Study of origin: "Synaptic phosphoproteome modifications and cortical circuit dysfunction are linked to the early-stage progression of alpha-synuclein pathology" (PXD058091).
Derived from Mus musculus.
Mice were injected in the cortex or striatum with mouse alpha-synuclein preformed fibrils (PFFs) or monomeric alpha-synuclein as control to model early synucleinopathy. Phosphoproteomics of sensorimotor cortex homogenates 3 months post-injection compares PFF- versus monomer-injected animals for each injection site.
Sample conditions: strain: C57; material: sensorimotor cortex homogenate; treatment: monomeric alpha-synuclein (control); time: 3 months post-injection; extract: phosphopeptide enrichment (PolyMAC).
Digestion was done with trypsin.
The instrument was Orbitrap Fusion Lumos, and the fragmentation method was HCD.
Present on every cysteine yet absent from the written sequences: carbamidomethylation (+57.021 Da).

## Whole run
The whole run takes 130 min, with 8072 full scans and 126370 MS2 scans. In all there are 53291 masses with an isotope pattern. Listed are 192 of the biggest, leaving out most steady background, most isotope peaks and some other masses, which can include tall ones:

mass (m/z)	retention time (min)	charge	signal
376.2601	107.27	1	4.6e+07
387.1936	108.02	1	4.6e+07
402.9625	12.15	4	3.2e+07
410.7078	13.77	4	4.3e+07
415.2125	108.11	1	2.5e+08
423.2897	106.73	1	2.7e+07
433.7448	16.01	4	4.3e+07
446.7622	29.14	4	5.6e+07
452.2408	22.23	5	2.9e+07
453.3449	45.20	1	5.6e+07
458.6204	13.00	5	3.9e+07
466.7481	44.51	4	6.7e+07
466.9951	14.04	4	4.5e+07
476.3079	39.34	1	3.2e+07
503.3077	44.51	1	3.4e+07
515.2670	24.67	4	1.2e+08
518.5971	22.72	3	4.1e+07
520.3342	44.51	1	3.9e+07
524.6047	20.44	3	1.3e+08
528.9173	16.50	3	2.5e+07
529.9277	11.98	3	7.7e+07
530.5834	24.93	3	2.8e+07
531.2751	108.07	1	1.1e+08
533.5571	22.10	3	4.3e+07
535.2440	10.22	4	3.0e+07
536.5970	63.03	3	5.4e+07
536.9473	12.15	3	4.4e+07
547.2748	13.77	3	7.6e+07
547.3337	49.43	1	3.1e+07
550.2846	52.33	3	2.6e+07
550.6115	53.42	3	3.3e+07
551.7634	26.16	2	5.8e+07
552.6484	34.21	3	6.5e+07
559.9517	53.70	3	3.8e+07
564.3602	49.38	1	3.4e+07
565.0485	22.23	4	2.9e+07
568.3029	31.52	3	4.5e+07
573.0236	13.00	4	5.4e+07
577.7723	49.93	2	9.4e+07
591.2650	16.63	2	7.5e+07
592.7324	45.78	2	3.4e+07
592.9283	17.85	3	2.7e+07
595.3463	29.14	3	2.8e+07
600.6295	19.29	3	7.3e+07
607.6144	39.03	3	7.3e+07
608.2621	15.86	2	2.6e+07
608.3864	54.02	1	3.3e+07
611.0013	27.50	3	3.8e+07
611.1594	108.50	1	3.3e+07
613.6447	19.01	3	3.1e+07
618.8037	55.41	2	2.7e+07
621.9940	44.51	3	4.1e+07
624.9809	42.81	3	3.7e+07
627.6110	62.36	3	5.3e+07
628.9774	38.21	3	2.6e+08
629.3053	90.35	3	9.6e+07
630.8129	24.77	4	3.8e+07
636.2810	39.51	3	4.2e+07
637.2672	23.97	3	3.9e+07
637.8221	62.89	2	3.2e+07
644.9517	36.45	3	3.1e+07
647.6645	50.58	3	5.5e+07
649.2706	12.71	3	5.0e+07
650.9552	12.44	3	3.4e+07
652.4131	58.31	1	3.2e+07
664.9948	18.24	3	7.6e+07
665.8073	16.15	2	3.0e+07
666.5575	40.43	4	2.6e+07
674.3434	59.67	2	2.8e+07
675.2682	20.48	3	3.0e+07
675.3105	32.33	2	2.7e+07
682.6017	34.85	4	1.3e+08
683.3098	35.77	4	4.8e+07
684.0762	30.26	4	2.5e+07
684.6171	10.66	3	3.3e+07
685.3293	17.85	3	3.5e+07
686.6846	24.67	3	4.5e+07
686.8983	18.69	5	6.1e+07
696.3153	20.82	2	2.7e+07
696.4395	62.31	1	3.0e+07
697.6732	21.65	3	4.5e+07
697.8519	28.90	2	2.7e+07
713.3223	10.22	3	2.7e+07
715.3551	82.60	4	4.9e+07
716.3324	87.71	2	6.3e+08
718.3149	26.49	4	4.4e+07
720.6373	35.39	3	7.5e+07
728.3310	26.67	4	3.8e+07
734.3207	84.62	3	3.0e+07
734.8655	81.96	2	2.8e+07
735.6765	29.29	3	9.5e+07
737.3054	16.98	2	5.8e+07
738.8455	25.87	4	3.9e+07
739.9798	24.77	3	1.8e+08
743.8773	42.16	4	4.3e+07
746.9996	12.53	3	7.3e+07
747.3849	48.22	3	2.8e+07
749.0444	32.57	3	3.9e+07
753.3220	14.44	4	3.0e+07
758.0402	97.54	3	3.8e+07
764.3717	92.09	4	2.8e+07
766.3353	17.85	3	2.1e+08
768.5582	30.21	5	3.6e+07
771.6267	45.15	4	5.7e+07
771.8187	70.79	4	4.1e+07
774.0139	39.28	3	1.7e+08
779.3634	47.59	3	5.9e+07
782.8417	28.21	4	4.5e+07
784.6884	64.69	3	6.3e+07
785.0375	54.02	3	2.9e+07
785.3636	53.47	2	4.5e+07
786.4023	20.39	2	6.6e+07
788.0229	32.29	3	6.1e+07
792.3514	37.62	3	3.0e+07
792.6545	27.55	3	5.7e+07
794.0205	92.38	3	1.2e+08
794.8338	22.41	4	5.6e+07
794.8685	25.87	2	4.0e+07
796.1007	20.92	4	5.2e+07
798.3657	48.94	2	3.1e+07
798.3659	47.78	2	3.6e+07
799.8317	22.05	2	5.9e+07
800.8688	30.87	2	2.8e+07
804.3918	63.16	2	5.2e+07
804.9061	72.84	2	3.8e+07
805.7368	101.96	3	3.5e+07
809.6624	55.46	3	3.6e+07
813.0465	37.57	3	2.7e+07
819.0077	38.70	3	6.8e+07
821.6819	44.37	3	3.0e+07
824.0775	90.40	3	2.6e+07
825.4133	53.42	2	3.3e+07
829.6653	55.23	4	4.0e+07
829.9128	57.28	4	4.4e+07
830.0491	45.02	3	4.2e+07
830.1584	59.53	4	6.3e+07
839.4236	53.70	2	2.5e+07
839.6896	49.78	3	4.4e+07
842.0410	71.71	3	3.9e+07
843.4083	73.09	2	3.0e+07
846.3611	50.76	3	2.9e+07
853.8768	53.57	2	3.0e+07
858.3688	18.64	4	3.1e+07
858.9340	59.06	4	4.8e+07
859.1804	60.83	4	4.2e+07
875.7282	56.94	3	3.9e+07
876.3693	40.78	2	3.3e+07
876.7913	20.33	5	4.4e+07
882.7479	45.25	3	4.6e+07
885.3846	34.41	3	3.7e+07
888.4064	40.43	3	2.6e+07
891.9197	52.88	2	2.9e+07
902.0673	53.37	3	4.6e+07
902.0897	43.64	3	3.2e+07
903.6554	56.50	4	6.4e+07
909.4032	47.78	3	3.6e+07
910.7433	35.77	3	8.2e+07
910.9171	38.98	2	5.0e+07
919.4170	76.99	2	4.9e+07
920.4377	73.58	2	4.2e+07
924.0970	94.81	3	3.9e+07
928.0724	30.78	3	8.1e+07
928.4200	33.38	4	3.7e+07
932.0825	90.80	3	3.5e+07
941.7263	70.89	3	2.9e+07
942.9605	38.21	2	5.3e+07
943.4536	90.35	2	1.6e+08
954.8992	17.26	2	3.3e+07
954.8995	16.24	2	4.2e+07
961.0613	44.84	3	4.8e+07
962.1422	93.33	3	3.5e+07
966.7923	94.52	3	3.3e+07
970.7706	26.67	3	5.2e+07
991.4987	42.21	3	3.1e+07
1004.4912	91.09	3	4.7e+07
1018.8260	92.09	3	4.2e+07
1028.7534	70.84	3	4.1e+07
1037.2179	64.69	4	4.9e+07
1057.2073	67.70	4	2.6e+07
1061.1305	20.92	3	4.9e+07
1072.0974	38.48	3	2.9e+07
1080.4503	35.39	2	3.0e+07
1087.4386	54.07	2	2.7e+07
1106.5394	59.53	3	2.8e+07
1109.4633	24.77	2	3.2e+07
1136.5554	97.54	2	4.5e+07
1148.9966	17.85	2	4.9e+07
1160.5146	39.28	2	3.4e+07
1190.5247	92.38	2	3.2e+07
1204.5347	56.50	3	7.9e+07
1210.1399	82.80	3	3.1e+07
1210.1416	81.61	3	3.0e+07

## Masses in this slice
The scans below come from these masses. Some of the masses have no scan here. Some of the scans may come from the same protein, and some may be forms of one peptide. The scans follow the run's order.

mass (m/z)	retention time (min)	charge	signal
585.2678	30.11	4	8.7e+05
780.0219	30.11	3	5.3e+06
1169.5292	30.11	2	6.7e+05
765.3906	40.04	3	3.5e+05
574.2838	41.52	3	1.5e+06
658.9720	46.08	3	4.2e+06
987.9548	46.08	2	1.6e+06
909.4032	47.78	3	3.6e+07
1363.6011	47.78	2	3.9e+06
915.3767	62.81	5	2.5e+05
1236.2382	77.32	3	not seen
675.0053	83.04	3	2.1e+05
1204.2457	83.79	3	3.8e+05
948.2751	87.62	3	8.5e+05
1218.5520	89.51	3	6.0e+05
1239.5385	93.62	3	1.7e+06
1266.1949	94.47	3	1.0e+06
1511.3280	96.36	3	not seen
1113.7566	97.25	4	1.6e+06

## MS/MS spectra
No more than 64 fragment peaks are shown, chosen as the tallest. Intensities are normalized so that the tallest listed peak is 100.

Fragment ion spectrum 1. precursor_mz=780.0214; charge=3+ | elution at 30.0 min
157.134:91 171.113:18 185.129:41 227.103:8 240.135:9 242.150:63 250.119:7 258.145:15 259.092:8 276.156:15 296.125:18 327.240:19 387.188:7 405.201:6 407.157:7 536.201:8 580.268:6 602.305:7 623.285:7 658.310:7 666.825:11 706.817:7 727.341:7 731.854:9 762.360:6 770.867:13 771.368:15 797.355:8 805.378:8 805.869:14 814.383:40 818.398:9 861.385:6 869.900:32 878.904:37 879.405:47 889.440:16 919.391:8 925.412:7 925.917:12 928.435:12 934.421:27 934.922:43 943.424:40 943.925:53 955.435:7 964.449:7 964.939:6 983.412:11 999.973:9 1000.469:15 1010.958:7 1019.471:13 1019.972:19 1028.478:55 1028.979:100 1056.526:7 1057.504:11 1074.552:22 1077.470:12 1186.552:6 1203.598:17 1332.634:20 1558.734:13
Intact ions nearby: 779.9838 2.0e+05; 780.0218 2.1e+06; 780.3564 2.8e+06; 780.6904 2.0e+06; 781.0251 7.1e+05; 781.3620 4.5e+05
Sequence: ALGLEES[Phospho]PEEEGKAREQEEK, probability 99%
Labelled peaks:
  276.156 y2
  405.201 y3
  818.398 y6
  889.440 y7
  1074.552 y9
  1203.598 y10
  602.305 y10(2+)
  1332.634 y11
  666.825 y11(2+)
  1558.734 y13
  1077.470 y18(2+)
  185.129 b2
  242.150 b3
  258.145 y2-H2O
  387.188 y3-H2O
  658.310 y11-NH3(2+)
  770.867 y13-H2O(2+)
  814.383 y14-H3PO4(2+)
  878.904 y15-H3PO4(2+)
  943.424 y16-H3PO4(2+)
  983.412 y16-H2O(2+)
  999.973 y17-H3PO4(2+)
  1028.478 y18-H3PO4(2+)
  157.134 a2
  171.113 internal-LG
  227.103 internal-PE
  259.092 internal-EE
  771.368 y13-H2O(2+) M+1
  879.405 y15-H3PO4(2+) M+1
  943.925 y16-H3PO4(2+) M+1
  1000.469 y17-H3PO4(2+) M+1
  1028.979 y18-H3PO4(2+) M+1

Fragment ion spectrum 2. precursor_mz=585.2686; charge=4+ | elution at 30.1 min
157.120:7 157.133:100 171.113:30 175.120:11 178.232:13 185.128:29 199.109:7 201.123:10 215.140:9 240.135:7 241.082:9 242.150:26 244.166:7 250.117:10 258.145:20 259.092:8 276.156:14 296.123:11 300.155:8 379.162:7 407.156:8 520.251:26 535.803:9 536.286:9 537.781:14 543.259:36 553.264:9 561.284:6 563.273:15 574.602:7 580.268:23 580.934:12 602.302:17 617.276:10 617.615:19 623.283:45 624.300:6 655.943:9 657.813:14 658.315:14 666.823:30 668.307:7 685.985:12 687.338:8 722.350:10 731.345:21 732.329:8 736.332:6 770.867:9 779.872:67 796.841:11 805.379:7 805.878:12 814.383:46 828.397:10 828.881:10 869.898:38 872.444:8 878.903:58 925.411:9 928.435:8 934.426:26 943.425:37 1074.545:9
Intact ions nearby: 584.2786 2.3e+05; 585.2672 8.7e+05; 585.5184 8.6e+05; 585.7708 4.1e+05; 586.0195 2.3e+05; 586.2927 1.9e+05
The same neutral mass as scan 1, in a different charge state and at about the same time. Shared peaks include scan 1's b2, b3, y2, y9, y10(2+) and y11(2+).
Sequence: ALGLEES[Phospho]PEEEGKAREQEEK, probability 99%
Labelled peaks:
  276.156 y2
  1074.545 y9
  537.781 y9(2+)
  602.302 y10(2+)
  666.823 y11(2+)
  731.345 y12(2+)
  779.872 y13(2+)
  520.251 y13(3+)
  185.128 b2
  242.150 b3
  258.145 y2-H2O
  657.813 y11-H2O(2+)
  658.315 y11-NH3(2+)
  770.867 y13-H2O(2+)
  814.383 y14-H3PO4(2+)
  878.903 y15-H3PO4(2+)
  943.425 y16-H3PO4(2+)
  157.133 a2
  171.113 internal-LG
  241.082 internal-EE-H2O
  259.092 internal-EE
  300.155 internal-GLE

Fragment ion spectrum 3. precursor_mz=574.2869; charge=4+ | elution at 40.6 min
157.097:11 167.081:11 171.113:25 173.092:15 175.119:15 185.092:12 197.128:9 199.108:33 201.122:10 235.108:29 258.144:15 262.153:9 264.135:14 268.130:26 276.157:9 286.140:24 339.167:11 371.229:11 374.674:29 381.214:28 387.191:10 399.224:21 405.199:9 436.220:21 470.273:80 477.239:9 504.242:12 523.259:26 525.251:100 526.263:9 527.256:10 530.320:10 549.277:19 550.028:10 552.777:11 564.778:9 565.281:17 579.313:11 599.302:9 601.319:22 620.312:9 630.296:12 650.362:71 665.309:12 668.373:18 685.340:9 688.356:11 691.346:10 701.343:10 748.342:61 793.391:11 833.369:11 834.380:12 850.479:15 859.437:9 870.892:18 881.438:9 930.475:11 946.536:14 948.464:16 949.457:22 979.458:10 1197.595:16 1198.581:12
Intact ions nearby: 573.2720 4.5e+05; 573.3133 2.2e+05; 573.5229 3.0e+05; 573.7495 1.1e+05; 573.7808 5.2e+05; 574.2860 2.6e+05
Sequence: PPPSGPPSAAHTPFHQSPVEEK, probability 90%
Labelled peaks:
  276.157 y2
  405.199 y3
  601.319 y5
  688.356 y6
  477.239 y8(2+)
  1197.595 y10
  599.302 y10(2+)
  881.438 y16(2+)
  620.312 y17(3+)
  550.028 y21(4+)
  436.220 b5
  859.437 b10
  549.277 b12(2+)
  565.281 b17(3+)
  258.144 y2-H2O
  387.191 y3-H2O

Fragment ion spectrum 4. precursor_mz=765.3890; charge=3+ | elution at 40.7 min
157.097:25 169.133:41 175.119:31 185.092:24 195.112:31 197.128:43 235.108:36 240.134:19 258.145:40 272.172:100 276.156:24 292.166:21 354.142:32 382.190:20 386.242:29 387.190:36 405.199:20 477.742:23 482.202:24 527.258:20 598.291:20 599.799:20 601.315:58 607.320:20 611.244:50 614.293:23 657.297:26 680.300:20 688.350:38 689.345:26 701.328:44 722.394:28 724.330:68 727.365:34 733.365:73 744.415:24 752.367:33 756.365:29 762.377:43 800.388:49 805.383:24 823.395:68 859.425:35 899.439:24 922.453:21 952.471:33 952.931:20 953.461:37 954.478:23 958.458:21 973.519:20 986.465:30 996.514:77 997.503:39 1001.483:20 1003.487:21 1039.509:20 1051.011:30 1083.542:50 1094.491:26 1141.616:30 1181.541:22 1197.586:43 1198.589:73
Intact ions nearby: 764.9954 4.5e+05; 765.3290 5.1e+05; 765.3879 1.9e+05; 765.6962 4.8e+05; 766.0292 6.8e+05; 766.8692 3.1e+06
Same neutral mass as scan 3, at another charge and at about the same time. Recurring here: that scan's b10, y2, y3, y5, y6 and y10.
Sequence: PPPSGPPSAAHTPFHQSPVEEK, probability 90%
Labelled peaks:
  276.156 y2
  405.199 y3
  601.315 y5
  688.350 y6
  953.461 y8
  1197.586 y10
  958.458 y18(2+)
  195.112 b2
  292.166 b3
  859.425 b10
  258.145 y2-H2O
  387.190 y3-H2O
  1001.483 b20-NH3(2+)

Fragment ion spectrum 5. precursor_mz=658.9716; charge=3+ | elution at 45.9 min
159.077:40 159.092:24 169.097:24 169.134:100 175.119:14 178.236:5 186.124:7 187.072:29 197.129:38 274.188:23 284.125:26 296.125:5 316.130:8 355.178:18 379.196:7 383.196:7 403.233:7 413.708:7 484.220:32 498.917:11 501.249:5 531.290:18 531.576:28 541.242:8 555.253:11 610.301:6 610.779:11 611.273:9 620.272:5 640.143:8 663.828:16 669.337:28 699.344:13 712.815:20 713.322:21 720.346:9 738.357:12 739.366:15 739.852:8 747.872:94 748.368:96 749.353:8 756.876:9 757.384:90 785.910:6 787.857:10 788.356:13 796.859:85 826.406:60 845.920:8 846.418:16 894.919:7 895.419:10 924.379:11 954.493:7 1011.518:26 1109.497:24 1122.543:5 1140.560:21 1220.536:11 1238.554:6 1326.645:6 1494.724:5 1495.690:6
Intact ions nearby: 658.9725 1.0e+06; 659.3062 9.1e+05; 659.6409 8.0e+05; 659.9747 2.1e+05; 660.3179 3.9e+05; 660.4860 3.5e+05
Sequence: GEPVPAWEGKS[Phospho]PEQEVR, probability 99%
Labelled peaks:
  175.119 y1
  274.188 y2
  403.233 y3
  531.290 y4
  757.384 y6
  379.196 y6(2+)
  924.379 y7
  1109.497 y9
  555.253 y9(2+)
  1238.554 y10
  712.815 y11(2+)
  796.859 y13(2+)
  894.919 y15(2+)
  187.072 b2
  284.125 b3
  383.196 b4
  826.406 y7-H3PO4
  413.708 y7-H3PO4(2+)
  954.493 y8-H3PO4
  1011.518 y9-H3PO4
  1140.560 y10-H3PO4
  1220.536 y10-H2O
  1326.645 y11-H3PO4
  663.828 y11-H3PO4(2+)
  699.344 y12-H3PO4(2+)
  1494.724 y13-H3PO4
  747.872 y13-H3PO4(2+)
  787.857 y13-H2O(2+)
  159.077 a2
  169.097 internal-PA
  169.134 internal-PV-CO
  186.124 internal-GK
  197.129 internal-PV
  316.130 internal-WE
  355.178 internal-PAW
  484.220 internal-PAWE
  501.249 internal-WEGK
  541.242 internal-PAWEG
  669.337 internal-PAWEGK
  159.092 imm W
  713.322 y11(2+) M+1
  748.368 y13-H3PO4(2+) M+1
  788.356 y13-H2O(2+) M+1
  895.419 y15(2+) M+1

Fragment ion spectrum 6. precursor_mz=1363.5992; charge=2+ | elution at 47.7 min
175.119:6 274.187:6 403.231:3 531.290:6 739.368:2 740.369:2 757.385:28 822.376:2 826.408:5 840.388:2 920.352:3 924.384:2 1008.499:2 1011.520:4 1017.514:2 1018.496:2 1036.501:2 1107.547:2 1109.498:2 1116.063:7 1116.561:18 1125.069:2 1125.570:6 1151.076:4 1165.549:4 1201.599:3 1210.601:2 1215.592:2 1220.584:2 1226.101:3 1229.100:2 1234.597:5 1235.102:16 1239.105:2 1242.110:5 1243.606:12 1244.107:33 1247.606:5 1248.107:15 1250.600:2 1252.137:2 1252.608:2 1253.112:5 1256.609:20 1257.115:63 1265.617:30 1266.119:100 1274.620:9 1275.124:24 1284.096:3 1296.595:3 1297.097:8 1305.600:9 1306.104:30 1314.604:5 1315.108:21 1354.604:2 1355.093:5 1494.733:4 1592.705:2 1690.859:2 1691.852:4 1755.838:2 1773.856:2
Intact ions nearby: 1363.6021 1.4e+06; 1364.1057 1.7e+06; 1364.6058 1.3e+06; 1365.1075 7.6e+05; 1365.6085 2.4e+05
Compared with scan 5, the neutral mass is about 751.29 Da heavier. The peaks in common include that scan's y1, y2, y3, y4, y6, y7 and y9.
Sequence: ETS[Phospho]PTRGEPVPAWEGKS[Phospho]PEQEVR, probability 75% / ET[Phospho]SPTRGEPVPAWEGKS[Phospho]PEQEVR, probability 10%
Labelled peaks (first sequence):
  175.119 y1
  274.187 y2
  403.231 y3
  531.290 y4
  757.385 y6
  924.384 y7
  1109.498 y9
  1592.705 y13
  739.368 y6-H2O
  826.408 y7-H3PO4
  1011.520 y9-H3PO4
  1494.733 y13-H3PO4
  1690.859 y15-H3PO4
  1116.063 y20-H3PO4(2+)
  840.388 b8-H3PO4
  920.352 b8-H2O
  1036.501 b10-H3PO4
  1314.604 precursor-H3PO4(2+)
  1354.604 precursor-H2O(2+)
  1355.093 precursor-NH3(2+)
  1116.561 y20-H3PO4(2+) M+1
  1691.852 y15-H3PO4 M+1

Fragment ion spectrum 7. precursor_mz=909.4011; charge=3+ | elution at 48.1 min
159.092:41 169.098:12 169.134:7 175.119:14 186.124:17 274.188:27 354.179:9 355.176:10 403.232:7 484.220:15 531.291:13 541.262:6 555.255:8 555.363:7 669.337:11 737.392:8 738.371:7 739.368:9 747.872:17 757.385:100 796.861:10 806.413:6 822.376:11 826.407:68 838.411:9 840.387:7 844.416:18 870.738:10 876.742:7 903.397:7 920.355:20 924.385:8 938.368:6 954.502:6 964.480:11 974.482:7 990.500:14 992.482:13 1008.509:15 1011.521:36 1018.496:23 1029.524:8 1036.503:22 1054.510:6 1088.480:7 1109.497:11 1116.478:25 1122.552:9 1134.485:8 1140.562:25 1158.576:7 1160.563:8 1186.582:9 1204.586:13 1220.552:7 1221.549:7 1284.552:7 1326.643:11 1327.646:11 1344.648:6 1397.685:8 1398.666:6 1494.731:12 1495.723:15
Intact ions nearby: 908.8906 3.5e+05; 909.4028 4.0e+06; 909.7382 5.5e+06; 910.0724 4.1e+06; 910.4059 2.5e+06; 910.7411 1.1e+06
Compared with scan 5, the neutral mass is about 751.29 Da heavier. Shared peaks include scan 5's y2, y3, y4, y6, y7, y9, y9(2+) and y13(2+). Shifted by that mass: that scan's b2 to 938.368 (b8 here), b4 to 1134.485 (b10 here).
Sequence: ETS[Phospho]PTRGEPVPAWEGKS[Phospho]PEQEVR, probability 70% / ET[Phospho]SPTRGEPVPAWEGKS[Phospho]PEQEVR, probability 15% / ETSPT[Phospho]RGEPVPAWEGKS[Phospho]PEQEVR, probability 10%
Labelled peaks (first sequence):
  175.119 y1
  274.188 y2
  403.232 y3
  531.291 y4
  757.385 y6
  924.385 y7
  1109.497 y9
  555.255 y9(2+)
  796.861 y13(2+)
  938.368 b8
  1134.485 b10
  739.368 y6-H2O
  826.407 y7-H3PO4
  954.502 y8-H3PO4
  1011.521 y9-H3PO4
  1140.562 y10-H3PO4
  1326.643 y11-H3PO4
  1397.685 y12-H3PO4
  1494.731 y13-H3PO4
  747.872 y13-H3PO4(2+)
  840.387 b8-H3PO4
  920.355 b8-H2O
  1036.503 b10-H3PO4
  1116.478 b10-H2O
  876.742 precursor-H3PO4(3+)
  903.397 precursor-H2O(3+)
  169.098 internal-PA
  186.124 internal-GK
  355.176 internal-PAW
  484.220 internal-PAWE
  669.337 internal-PAWEGK
  159.092 imm W
  1327.646 y11-H3PO4 M+1
  1495.723 y13-H3PO4 M+1

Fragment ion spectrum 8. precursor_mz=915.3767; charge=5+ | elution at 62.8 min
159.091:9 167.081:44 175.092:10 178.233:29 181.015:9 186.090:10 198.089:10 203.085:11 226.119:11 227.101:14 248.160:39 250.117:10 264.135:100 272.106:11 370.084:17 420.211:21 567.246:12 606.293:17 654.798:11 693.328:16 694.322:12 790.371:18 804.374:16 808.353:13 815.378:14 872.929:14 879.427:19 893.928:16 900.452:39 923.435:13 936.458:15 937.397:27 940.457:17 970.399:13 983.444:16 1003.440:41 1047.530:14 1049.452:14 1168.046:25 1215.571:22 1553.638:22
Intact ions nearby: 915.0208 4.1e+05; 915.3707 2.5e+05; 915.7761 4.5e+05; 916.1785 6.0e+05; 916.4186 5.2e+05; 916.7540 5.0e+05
Sequence: MAS[Phospho]PPPSGPPSAAHT[Phospho]PFHQS[Phospho]PVEEKSEPQDFQEDSWGDTK, probability 15% / MAS[Phospho]PPPSGPPSAAHTPFHQS[Phospho]PVEEKS[Phospho]EPQDFQEDSWGDTK, probability 15% / MAS[Phospho]PPPSGPPSAAHT[Phospho]PFHQSPVEEKS[Phospho]EPQDFQEDSWGDTK, probability 5% / MAS[Phospho]PPPSGPPS[Phospho]AAHTPFHQS[Phospho]PVEEKSEPQDFQEDSWGDTK, probability 5%
Labelled peaks (first sequence):
  248.160 y2
  420.211 y4
  606.293 y5
  693.328 y6
  808.353 y7
  937.397 y8
  203.085 b2
  370.084 b3
  272.106 b3-H3PO4
  804.374 b9-H3PO4
  175.092 a2
  159.091 imm W

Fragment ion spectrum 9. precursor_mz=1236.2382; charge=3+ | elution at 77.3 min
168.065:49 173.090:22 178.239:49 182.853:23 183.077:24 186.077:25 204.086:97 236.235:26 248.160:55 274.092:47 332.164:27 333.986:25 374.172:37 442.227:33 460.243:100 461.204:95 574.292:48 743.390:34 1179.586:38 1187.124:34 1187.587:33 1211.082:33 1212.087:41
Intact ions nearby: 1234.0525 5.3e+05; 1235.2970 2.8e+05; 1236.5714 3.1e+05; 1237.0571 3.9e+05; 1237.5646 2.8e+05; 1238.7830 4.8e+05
Sequence: SPFEIIS[Phospho]PPAS[Phospho]PPEM[Oxidation]TGQRVPSAPGQESPVPDTK, probability 50%
Labelled peaks:
  248.160 y2
  460.243 y4
  743.390 y7
  1211.082 y23(2+)
  332.164 b3
  461.204 b4
  574.292 b5
  173.090 y3-H2O(2+)
  442.227 y4-H2O
  374.172 internal-PFE

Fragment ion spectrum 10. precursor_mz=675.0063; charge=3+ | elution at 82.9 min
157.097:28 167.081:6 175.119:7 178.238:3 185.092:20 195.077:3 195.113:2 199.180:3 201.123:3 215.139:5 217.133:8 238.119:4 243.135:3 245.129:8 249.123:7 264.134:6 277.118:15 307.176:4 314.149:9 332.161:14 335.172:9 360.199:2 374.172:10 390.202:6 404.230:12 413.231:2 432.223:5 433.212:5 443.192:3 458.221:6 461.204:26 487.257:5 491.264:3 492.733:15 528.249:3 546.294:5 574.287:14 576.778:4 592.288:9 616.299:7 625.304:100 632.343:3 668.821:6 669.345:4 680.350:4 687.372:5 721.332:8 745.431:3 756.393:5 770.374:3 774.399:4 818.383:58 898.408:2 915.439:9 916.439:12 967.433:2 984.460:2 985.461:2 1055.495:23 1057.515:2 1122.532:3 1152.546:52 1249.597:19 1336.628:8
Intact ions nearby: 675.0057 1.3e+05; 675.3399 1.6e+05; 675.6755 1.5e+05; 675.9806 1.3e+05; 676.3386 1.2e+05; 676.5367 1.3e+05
Sequence: SPFEIISPPAS[Dehydrated]PPEMTGQR, probability 90%
Labelled peaks:
  175.119 y1
  360.199 y3
  592.288 y5
  721.332 y6
  818.383 y7
  915.439 y8
  458.221 y8(2+)
  984.460 y9
  492.733 y9(2+)
  1055.495 y10
  528.249 y10(2+)
  1152.546 y11
  576.778 y11(2+)
  1249.597 y12
  625.304 y12(2+)
  1336.628 y13
  668.821 y13(2+)
  185.092 b2
  332.161 b3
  461.204 b4
  574.287 b5
  687.372 b6
  774.399 b7
  898.408 y8-NH3
  967.433 y9-NH3
  616.299 y12-H2O(2+)
  167.081 b2-H2O
  314.149 b3-H2O
  443.192 b4-H2O
  756.393 b7-H2O
  157.097 a2
  433.212 a4
  546.294 a5
  195.113 internal-PP
  201.123 internal-IS
  215.139 internal-EI-CO
  217.133 internal-PF-CO
  238.119 internal-PAS[Dehydrated]
  243.135 internal-EI
  245.129 internal-PF
  249.123 internal-FE-CO
  264.134 internal-S[Dehydrated]PP
  277.118 internal-FE
  335.172 internal-PPAS[Dehydrated]
  374.172 internal-PFE
  390.202 internal-FEI
  432.223 internal-PPAS[Dehydrated]P
  487.257 internal-PFEI
  985.461 y9 M+1

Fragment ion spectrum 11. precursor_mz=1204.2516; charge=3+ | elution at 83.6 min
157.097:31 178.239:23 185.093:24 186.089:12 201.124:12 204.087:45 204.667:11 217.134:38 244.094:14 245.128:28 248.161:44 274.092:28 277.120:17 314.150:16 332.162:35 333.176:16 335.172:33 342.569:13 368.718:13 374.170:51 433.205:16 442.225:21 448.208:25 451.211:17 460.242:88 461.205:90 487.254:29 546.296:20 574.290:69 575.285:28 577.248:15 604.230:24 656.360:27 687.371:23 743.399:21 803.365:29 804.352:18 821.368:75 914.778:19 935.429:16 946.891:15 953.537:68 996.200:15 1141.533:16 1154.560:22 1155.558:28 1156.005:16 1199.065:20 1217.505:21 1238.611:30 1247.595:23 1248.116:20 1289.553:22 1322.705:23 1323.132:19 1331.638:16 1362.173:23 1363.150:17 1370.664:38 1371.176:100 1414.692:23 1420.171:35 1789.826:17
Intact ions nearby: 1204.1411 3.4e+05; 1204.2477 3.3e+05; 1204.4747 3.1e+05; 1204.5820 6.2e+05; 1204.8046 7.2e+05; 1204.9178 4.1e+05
Sequence: SPFEIISPPAS[Phospho]PPEMTGQRVPSAPGQESPVPDTK, probability 45% / SPFEIIS[Phospho]PPASPPEMTGQRVPSAPGQESPVPDTK, probability 25% / SPFEIISPPASPPEMTGQRVPS[Phospho]APGQESPVPDTK, probability 15% / SPFEIISPPASPPEMT[Phospho]GQRVPSAPGQESPVPDTK, probability 5%
Labelled peaks (first sequence):
  248.161 y2
  460.242 y4
  656.360 y6
  743.399 y7
  1154.560 y11
  185.093 b2
  332.162 b3
  461.205 b4
  574.290 b5
  687.371 b6
  442.225 y4-H2O
  314.150 b3-H2O
  1141.533 b21-NH3(2+)
  157.097 a2
  546.296 a5
  374.170 internal-PFE
  487.254 internal-PFEI
  1155.558 y11 M+1

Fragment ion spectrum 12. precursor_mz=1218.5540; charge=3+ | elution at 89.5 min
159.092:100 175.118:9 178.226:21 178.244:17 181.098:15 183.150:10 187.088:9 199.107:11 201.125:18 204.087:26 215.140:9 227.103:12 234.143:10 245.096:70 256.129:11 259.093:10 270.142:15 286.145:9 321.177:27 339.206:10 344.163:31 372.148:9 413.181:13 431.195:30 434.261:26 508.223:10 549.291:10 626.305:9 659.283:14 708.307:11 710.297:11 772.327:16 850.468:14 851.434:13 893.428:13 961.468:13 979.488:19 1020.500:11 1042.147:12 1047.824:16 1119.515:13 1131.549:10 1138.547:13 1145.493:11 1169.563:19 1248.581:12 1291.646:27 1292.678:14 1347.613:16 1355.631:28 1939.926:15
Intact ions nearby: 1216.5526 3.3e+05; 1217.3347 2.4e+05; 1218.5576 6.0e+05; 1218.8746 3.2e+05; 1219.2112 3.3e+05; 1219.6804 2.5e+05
Sequence: DLWPM[Oxidation]VSPEDTQSLSFSEES[Phospho]PSKETSLDISSK picked at isotope +1, probability 40% / DLWPM[Oxidation]VSPEDTQSLSFSEESPS[Phospho]KETSLDISSK picked at isotope +1, probability 10% / DLWPM[Oxidation]VSPEDTQSLSFS[Phospho]EESPSKETSLDISSK picked at isotope +1, probability 10% / DLWPM[Oxidation]VSPEDTQSLS[Phospho]FSEESPSKETSLDISSK picked at isotope +1, probability 5%
Labelled peaks (first sequence):
  234.143 y2
  321.177 y3
  434.261 y4
  549.291 y5
  850.468 y8
  979.488 y9
  1119.515 y20(2+)
  659.283 b5
  961.468 y9-H2O
  1939.926 y18-H3PO4
  1355.631 y25-H3PO4(2+)
  201.125 a2
  344.163 internal-PM[Oxidation]V
  431.195 internal-PM[Oxidation]VS
  159.092 imm W

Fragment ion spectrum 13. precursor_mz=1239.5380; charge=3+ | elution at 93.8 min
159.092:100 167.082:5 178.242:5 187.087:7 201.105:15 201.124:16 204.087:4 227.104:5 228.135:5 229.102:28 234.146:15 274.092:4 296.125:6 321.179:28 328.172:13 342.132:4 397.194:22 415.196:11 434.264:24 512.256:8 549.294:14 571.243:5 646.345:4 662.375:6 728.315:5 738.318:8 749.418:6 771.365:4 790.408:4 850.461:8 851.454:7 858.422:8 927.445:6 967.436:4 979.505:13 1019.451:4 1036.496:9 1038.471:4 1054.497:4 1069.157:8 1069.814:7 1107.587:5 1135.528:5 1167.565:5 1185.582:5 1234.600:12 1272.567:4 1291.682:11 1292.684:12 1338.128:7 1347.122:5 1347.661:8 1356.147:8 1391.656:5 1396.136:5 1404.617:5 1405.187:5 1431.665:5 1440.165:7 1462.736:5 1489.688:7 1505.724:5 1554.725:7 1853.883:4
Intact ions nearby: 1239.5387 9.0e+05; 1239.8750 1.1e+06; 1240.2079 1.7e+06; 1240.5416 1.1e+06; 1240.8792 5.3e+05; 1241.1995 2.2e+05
Sequence: DLWPMVS[Phospho]PEDTQSLSFSEES[Phospho]PSKETSLDISSK, probability 40% / DLWPMVS[Phospho]PEDTQSLS[Phospho]FSEESPSKETSLDISSK, probability 20% / DLWPMVS[Phospho]PEDTQSLSFS[Phospho]EESPSKETSLDISSK, probability 15%
Labelled peaks (first sequence):
  234.146 y2
  321.179 y3
  434.264 y4
  549.294 y5
  662.375 y6
  749.418 y7
  850.461 y8
  979.505 y9
  1107.587 y10
  1291.682 y12
  646.345 y12(2+)
  1019.451 y18(2+)
  1404.617 y25(2+)
  415.196 b3
  512.256 b4
  967.436 y17-NH3(2+)
  1347.122 y24-H2O(2+)
  1396.136 y25-NH3(2+)
  397.194 b3-H2O
  201.124 a2
  201.105 internal-PM-CO
  227.104 internal-PE
  229.102 internal-PM
  328.172 internal-PMV
  342.132 internal-PED
  571.243 internal-PEDTQ
  159.092 imm W
  1292.684 y12 M+1

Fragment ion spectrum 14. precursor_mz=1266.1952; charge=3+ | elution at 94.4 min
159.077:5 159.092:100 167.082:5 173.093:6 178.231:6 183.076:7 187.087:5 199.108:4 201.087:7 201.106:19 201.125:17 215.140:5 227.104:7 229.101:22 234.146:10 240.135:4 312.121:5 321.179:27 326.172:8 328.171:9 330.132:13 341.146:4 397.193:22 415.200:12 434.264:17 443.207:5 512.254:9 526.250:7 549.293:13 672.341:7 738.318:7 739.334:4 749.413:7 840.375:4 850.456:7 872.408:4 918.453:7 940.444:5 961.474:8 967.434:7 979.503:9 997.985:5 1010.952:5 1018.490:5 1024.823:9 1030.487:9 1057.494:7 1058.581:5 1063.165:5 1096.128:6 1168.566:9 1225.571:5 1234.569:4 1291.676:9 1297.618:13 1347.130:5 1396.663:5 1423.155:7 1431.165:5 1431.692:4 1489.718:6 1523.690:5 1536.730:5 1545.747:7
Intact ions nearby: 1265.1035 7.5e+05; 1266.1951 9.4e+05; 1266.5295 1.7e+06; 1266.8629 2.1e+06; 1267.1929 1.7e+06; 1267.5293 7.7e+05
Sequence: DLWPMVS[Phospho]PEDTQS[Phospho]LSFSEES[Phospho]PSKETSLDISSK, probability 35% / DLWPMVS[Phospho]PEDT[Phospho]QSLSFSEES[Phospho]PSKETSLDISSK, probability 20% / DLWPMVS[Phospho]PEDT[Phospho]QS[Phospho]LSFSEESPSKETSLDISSK, probability 10% / DLWPMVSPEDTQS[Phospho]LSFS[Phospho]EES[Phospho]PSKETSLDISSK, probability 5%
Labelled peaks (first sequence):
  234.146 y2
  321.179 y3
  434.264 y4
  549.293 y5
  749.413 y7
  850.456 y8
  979.503 y9
  1291.676 y12
  415.200 b3
  512.254 b4
  967.434 y17-NH3(2+)
  1010.952 y18-NH3(2+)
  397.193 b3-H2O
  201.125 a2
  199.108 internal-PE-CO
  201.106 internal-PM-CO
  227.104 internal-PE
  229.101 internal-PM
  328.171 internal-PMV
  159.092 imm W

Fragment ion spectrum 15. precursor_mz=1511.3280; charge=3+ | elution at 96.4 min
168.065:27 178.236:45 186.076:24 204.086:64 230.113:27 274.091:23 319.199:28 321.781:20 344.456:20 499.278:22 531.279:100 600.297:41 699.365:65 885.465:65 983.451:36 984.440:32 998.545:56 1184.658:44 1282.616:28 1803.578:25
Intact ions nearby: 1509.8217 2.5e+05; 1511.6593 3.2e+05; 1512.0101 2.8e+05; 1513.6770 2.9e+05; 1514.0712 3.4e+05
Sequence: TQEPAEPQKDELLGFTDQS[Phospho]FS[Phospho]PEDAESLSVLSVVS[Phospho]PDTAK, probability 25% / TQEPAEPQKDELLGFT[Phospho]DQSFS[Phospho]PEDAESLSVLSVVS[Phospho]PDTAK, probability 15% / TQEPAEPQKDELLGFTDQSFS[Phospho]PEDAES[Phospho]LSVLSVVS[Phospho]PDTAK, probability 10%
Labelled peaks (first sequence):
  319.199 y3
  531.279 y5
  983.451 y9
  1282.616 y12
  230.113 b2
  600.297 y6-H3PO4
  699.365 y7-H3PO4
  885.465 y9-H3PO4
  998.545 y10-H3PO4
  1184.658 y12-H3PO4

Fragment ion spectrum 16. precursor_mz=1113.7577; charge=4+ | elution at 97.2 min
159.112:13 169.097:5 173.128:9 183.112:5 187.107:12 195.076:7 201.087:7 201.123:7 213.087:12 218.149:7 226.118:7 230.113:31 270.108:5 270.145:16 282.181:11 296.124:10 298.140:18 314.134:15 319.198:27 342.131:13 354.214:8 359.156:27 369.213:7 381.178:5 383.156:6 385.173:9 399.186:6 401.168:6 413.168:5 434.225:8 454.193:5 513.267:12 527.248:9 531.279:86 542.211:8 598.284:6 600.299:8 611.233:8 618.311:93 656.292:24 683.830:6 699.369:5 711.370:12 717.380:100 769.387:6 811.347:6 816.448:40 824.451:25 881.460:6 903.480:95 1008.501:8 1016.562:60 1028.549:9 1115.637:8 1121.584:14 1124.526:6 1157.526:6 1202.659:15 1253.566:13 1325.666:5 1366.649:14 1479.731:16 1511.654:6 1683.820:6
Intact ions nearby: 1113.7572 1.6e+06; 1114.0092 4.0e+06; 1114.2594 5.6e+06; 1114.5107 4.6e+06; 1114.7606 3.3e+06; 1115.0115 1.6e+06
Sequence: TQEPAEPQKDELLGFTDQS[Phospho]FS[Phospho]PEDAESLSVLSVVSPDTAK, probability 35% / TQEPAEPQKDELLGFTDQSFS[Phospho]PEDAES[Phospho]LSVLSVVSPDTAK, probability 30% / TQEPAEPQKDELLGFT[Phospho]DQSFS[Phospho]PEDAESLSVLSVVSPDTAK, probability 15% / TQEPAEPQKDELLGFTDQS[Phospho]FSPEDAES[Phospho]LSVLSVVSPDTAK, probability 10%
Labelled peaks (first sequence):
  218.149 y2
  319.198 y3
  434.225 y4
  531.279 y5
  618.311 y6
  717.380 y7
  816.448 y8
  903.480 y9
  1016.562 y10
  1115.637 y11
  1202.659 y12
  230.113 b2
  359.156 b3
  527.248 b5
  656.292 b6
  1124.526 b10
  1253.566 b11
  1366.649 b12
  683.830 b12(2+)
  1479.731 b13
  1683.820 b15
  201.123 y2-NH3
  513.267 y5-H2O
  600.299 y6-H2O
  699.369 y7-H2O
  213.087 b2-NH3
  342.131 b3-NH3
  159.112 internal-SV-CO
  169.097 internal-PA
  187.107 internal-SV
  201.087 internal-AE
  226.118 internal-PQ
  296.124 internal-PDT-H2O
  298.140 internal-EPA
  314.134 internal-PDT
  354.214 internal-PQK
  385.173 internal-PDTA
  399.186 internal-VSPD
  401.168 internal-SPDT
  413.168 internal-PEDA
  542.211 internal-PEDAE
  598.284 internal-PQKDE
  711.370 internal-PQKDEL

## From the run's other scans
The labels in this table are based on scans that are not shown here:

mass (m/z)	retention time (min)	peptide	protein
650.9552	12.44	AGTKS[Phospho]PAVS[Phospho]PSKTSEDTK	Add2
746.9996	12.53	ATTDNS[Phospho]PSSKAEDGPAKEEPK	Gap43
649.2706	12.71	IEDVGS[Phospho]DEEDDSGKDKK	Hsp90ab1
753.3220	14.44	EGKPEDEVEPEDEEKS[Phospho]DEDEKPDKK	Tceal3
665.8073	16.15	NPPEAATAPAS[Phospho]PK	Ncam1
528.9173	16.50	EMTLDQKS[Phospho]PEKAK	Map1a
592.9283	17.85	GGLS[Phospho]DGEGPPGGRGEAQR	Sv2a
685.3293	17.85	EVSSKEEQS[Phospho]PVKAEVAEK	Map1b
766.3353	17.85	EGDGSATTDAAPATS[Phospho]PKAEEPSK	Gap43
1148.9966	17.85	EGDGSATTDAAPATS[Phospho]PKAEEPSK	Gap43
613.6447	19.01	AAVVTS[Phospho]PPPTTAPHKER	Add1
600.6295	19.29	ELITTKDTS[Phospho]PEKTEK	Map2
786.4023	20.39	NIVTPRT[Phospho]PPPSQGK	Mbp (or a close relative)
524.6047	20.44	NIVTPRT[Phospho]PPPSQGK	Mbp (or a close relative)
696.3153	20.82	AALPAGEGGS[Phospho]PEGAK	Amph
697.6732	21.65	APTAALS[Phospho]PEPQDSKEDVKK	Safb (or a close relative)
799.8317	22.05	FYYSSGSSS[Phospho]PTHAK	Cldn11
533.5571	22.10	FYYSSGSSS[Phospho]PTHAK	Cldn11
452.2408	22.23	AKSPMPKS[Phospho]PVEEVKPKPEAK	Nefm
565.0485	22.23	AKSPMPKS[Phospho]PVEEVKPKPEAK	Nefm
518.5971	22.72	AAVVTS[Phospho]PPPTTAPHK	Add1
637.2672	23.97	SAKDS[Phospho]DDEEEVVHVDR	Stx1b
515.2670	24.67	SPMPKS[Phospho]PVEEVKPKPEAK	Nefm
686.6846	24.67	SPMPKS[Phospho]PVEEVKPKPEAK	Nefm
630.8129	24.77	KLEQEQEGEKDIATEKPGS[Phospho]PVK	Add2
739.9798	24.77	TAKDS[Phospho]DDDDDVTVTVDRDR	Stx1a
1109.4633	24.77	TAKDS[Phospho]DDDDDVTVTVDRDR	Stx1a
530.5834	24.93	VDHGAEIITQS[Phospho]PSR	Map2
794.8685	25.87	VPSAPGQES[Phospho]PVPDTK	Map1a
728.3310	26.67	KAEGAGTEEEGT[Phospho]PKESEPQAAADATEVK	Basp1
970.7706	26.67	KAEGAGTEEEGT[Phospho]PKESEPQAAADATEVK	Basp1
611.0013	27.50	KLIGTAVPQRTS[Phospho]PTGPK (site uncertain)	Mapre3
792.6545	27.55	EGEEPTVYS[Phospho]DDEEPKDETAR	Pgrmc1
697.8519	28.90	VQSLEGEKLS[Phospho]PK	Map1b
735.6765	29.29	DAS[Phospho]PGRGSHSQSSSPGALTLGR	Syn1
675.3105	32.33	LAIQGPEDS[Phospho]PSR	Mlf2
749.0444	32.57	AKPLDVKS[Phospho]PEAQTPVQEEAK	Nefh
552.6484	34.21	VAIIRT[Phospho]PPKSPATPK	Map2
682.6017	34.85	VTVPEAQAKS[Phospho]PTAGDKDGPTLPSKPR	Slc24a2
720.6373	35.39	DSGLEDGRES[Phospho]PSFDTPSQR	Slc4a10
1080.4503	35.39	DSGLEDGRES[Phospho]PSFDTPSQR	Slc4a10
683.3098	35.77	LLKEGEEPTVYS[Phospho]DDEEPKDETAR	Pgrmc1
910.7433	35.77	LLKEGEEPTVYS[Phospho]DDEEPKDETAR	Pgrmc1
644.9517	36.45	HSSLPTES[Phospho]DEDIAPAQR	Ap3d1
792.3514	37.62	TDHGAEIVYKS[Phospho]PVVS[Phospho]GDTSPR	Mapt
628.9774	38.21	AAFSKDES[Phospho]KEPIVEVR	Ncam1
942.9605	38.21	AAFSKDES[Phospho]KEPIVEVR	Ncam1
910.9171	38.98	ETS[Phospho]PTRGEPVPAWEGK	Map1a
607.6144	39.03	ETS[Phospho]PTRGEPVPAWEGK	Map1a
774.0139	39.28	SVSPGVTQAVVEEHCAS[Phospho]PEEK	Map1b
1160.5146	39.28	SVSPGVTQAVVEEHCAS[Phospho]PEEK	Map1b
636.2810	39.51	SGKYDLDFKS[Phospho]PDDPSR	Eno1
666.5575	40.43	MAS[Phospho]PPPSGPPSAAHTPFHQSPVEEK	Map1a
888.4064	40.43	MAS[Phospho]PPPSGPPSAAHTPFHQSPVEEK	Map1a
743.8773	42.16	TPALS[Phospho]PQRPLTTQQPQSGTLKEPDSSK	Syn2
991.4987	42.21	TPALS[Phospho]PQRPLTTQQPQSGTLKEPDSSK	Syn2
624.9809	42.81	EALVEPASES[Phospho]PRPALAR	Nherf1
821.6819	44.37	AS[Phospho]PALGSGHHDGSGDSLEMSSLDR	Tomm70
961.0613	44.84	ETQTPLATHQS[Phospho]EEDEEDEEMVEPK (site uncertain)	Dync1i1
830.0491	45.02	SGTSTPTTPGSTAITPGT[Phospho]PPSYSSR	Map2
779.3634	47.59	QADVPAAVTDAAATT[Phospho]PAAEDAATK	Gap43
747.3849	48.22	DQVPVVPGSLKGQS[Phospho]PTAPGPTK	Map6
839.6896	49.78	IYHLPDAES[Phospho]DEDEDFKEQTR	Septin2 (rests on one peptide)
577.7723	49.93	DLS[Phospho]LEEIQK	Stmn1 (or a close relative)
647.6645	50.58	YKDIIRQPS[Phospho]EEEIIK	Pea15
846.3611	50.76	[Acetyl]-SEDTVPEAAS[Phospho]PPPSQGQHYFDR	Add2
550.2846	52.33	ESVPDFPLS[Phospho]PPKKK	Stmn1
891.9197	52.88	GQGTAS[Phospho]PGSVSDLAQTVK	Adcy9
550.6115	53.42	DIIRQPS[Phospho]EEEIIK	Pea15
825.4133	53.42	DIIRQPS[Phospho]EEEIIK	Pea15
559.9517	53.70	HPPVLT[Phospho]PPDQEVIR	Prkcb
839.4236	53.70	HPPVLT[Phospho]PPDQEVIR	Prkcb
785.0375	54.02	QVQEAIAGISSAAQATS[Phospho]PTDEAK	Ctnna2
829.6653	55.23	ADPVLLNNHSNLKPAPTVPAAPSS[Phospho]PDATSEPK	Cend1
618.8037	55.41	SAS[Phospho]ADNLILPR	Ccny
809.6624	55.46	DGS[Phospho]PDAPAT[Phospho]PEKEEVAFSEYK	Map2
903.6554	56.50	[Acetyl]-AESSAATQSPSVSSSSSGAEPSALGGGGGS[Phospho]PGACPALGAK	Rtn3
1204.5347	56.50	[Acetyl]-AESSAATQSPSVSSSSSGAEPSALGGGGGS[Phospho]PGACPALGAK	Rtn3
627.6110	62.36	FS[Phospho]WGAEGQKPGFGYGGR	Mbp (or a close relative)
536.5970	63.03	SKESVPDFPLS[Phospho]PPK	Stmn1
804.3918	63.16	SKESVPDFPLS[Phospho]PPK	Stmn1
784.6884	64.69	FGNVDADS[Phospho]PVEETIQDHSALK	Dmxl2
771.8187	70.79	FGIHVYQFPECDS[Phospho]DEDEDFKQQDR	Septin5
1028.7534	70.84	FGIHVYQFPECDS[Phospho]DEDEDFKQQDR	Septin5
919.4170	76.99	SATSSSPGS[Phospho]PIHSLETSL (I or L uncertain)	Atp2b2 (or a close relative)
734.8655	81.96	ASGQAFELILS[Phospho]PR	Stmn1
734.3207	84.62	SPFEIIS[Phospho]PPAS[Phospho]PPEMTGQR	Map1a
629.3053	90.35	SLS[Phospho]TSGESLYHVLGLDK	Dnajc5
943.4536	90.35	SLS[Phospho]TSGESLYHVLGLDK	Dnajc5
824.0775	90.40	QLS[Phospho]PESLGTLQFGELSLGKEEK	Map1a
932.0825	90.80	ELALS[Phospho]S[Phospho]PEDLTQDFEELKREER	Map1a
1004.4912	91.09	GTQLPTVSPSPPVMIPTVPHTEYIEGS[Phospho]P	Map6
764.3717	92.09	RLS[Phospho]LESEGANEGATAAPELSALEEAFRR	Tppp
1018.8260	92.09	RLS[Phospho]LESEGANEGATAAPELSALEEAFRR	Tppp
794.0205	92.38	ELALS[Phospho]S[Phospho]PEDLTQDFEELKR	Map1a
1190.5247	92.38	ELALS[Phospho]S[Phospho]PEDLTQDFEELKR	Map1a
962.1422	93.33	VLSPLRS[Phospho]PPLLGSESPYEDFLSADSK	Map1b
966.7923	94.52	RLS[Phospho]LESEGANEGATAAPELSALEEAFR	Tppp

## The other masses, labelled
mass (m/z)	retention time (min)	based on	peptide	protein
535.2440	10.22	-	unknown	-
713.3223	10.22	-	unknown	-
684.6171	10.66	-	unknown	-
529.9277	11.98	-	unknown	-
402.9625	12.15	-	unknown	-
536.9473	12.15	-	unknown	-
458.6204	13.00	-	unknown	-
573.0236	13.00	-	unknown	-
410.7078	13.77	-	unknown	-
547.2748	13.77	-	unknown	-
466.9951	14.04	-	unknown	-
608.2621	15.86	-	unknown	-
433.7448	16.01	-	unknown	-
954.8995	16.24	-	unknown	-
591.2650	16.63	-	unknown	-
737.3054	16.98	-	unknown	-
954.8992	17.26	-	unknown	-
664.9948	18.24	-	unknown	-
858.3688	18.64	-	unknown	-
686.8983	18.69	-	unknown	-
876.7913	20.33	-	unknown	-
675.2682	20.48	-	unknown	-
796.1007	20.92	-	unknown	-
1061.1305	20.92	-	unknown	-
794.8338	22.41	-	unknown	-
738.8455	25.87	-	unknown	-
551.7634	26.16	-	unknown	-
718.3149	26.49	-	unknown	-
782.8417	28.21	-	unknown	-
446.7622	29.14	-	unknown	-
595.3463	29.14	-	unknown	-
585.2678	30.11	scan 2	ALGLEES[Phospho]PEEEGKAREQEEK	Map1a
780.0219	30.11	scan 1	ALGLEES[Phospho]PEEEGKAREQEEK	Map1a
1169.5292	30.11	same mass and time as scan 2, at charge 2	ALGLEES[Phospho]PEEEGKAREQEEK	Map1a
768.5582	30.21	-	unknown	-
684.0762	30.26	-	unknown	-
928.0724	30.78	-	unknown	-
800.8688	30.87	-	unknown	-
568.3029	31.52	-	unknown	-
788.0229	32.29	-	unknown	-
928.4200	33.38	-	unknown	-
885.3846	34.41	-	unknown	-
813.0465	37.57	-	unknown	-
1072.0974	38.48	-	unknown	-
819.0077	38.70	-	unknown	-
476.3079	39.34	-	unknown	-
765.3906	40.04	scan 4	PPPSGPPSAAHTPFHQSPVEEK	Map1a
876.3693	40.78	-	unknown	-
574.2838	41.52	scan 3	PPPSGPPSAAHTPFHQSPVEEK	Map1a
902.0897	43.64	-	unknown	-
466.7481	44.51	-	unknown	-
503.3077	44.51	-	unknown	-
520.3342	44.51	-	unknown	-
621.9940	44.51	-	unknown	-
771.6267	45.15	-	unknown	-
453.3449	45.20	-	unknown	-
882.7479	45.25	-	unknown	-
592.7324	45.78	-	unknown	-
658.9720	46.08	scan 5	GEPVPAWEGKS[Phospho]PEQEVR	Map1a
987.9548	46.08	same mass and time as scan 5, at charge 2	GEPVPAWEGKS[Phospho]PEQEVR	Map1a
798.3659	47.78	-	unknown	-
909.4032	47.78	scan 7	ETS[Phospho]PTRGEPVPAWEGKS[Phospho]PEQEVR (site uncertain)	Map1a
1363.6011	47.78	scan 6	ETS[Phospho]PTRGEPVPAWEGKS[Phospho]PEQEVR (site uncertain)	Map1a
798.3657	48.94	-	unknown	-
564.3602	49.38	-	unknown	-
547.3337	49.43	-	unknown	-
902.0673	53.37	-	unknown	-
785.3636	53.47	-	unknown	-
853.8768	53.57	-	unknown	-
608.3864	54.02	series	probably a PEG-type polymer or detergent, in a series 44.026 Da apart in neutral mass	-
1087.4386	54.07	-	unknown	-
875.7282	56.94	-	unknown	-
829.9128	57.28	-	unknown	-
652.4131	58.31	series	probably a PEG-type polymer or detergent, in a series 44.026 Da apart in neutral mass	-
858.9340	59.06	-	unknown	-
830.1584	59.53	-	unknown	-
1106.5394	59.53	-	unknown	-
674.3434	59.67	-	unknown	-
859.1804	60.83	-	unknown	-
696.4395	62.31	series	probably a PEG-type polymer or detergent, in a series 44.026 Da apart in neutral mass	-
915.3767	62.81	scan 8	MAS[Phospho]PPPSGPPSAAHT[Phospho]PFHQS[Phospho]PVEEKSEPQDFQEDSWGDTK (only a guess)	Map1a, if the peptide is right
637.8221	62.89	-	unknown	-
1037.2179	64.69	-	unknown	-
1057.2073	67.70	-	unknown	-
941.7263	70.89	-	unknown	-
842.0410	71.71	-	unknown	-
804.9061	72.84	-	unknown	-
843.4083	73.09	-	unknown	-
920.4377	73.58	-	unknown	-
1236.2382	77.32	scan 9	SPFEIIS[Phospho]PPAS[Phospho]PPEM[Oxidation]TGQRVPSAPGQESPVPDTK (uncertain)	Map1a, if the peptide is right
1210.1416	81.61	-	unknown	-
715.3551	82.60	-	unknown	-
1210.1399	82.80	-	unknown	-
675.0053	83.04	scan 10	SPFEIISPPAS[Dehydrated]PPEMTGQR	Map1a
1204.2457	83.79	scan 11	SPFEIISPPAS[Phospho]PPEMTGQRVPSAPGQESPVPDTK (site uncertain)	Map1a
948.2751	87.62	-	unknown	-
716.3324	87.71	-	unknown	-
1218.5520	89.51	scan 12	DLWPM[Oxidation]VSPEDTQSLSFSEES[Phospho]PSKETSLDISSK picked at isotope +1 (only a guess)	Map1a, if the peptide is right
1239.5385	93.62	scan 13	DLWPMVS[Phospho]PEDTQSLSFSEES[Phospho]PSKETSLDISSK (only a guess)	Map1a, if the peptide is right
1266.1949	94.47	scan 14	DLWPMVS[Phospho]PEDTQS[Phospho]LSFSEES[Phospho]PSKETSLDISSK (only a guess)	Map1a, if the peptide is right
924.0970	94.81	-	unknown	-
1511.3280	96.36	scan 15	TQEPAEPQKDELLGFTDQS[Phospho]FS[Phospho]PEDAESLSVLSVVS[Phospho]PDTAK (only a guess)	Map1a, if the peptide is right
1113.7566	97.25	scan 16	TQEPAEPQKDELLGFTDQS[Phospho]FS[Phospho]PEDAESLSVLSVVSPDTAK (site uncertain)	Map1a
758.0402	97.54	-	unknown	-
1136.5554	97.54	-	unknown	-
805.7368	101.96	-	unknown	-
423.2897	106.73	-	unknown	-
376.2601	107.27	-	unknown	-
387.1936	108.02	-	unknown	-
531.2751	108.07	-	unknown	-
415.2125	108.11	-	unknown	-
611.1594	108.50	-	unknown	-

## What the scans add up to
- Scans 1, 2, 3, 4, 5, 6, 7, 10, 11 and 16: 7 peptides of Microtubule-associated protein 1A (Map1a, Q9QYR6). These scans cover residues 992-1013, 1113-1152, 1600-1619, 1632-1654 and 1762-1795 of its 2776 residues. Scans 8, 9, 12, 13, 14 and 15 may belong here too.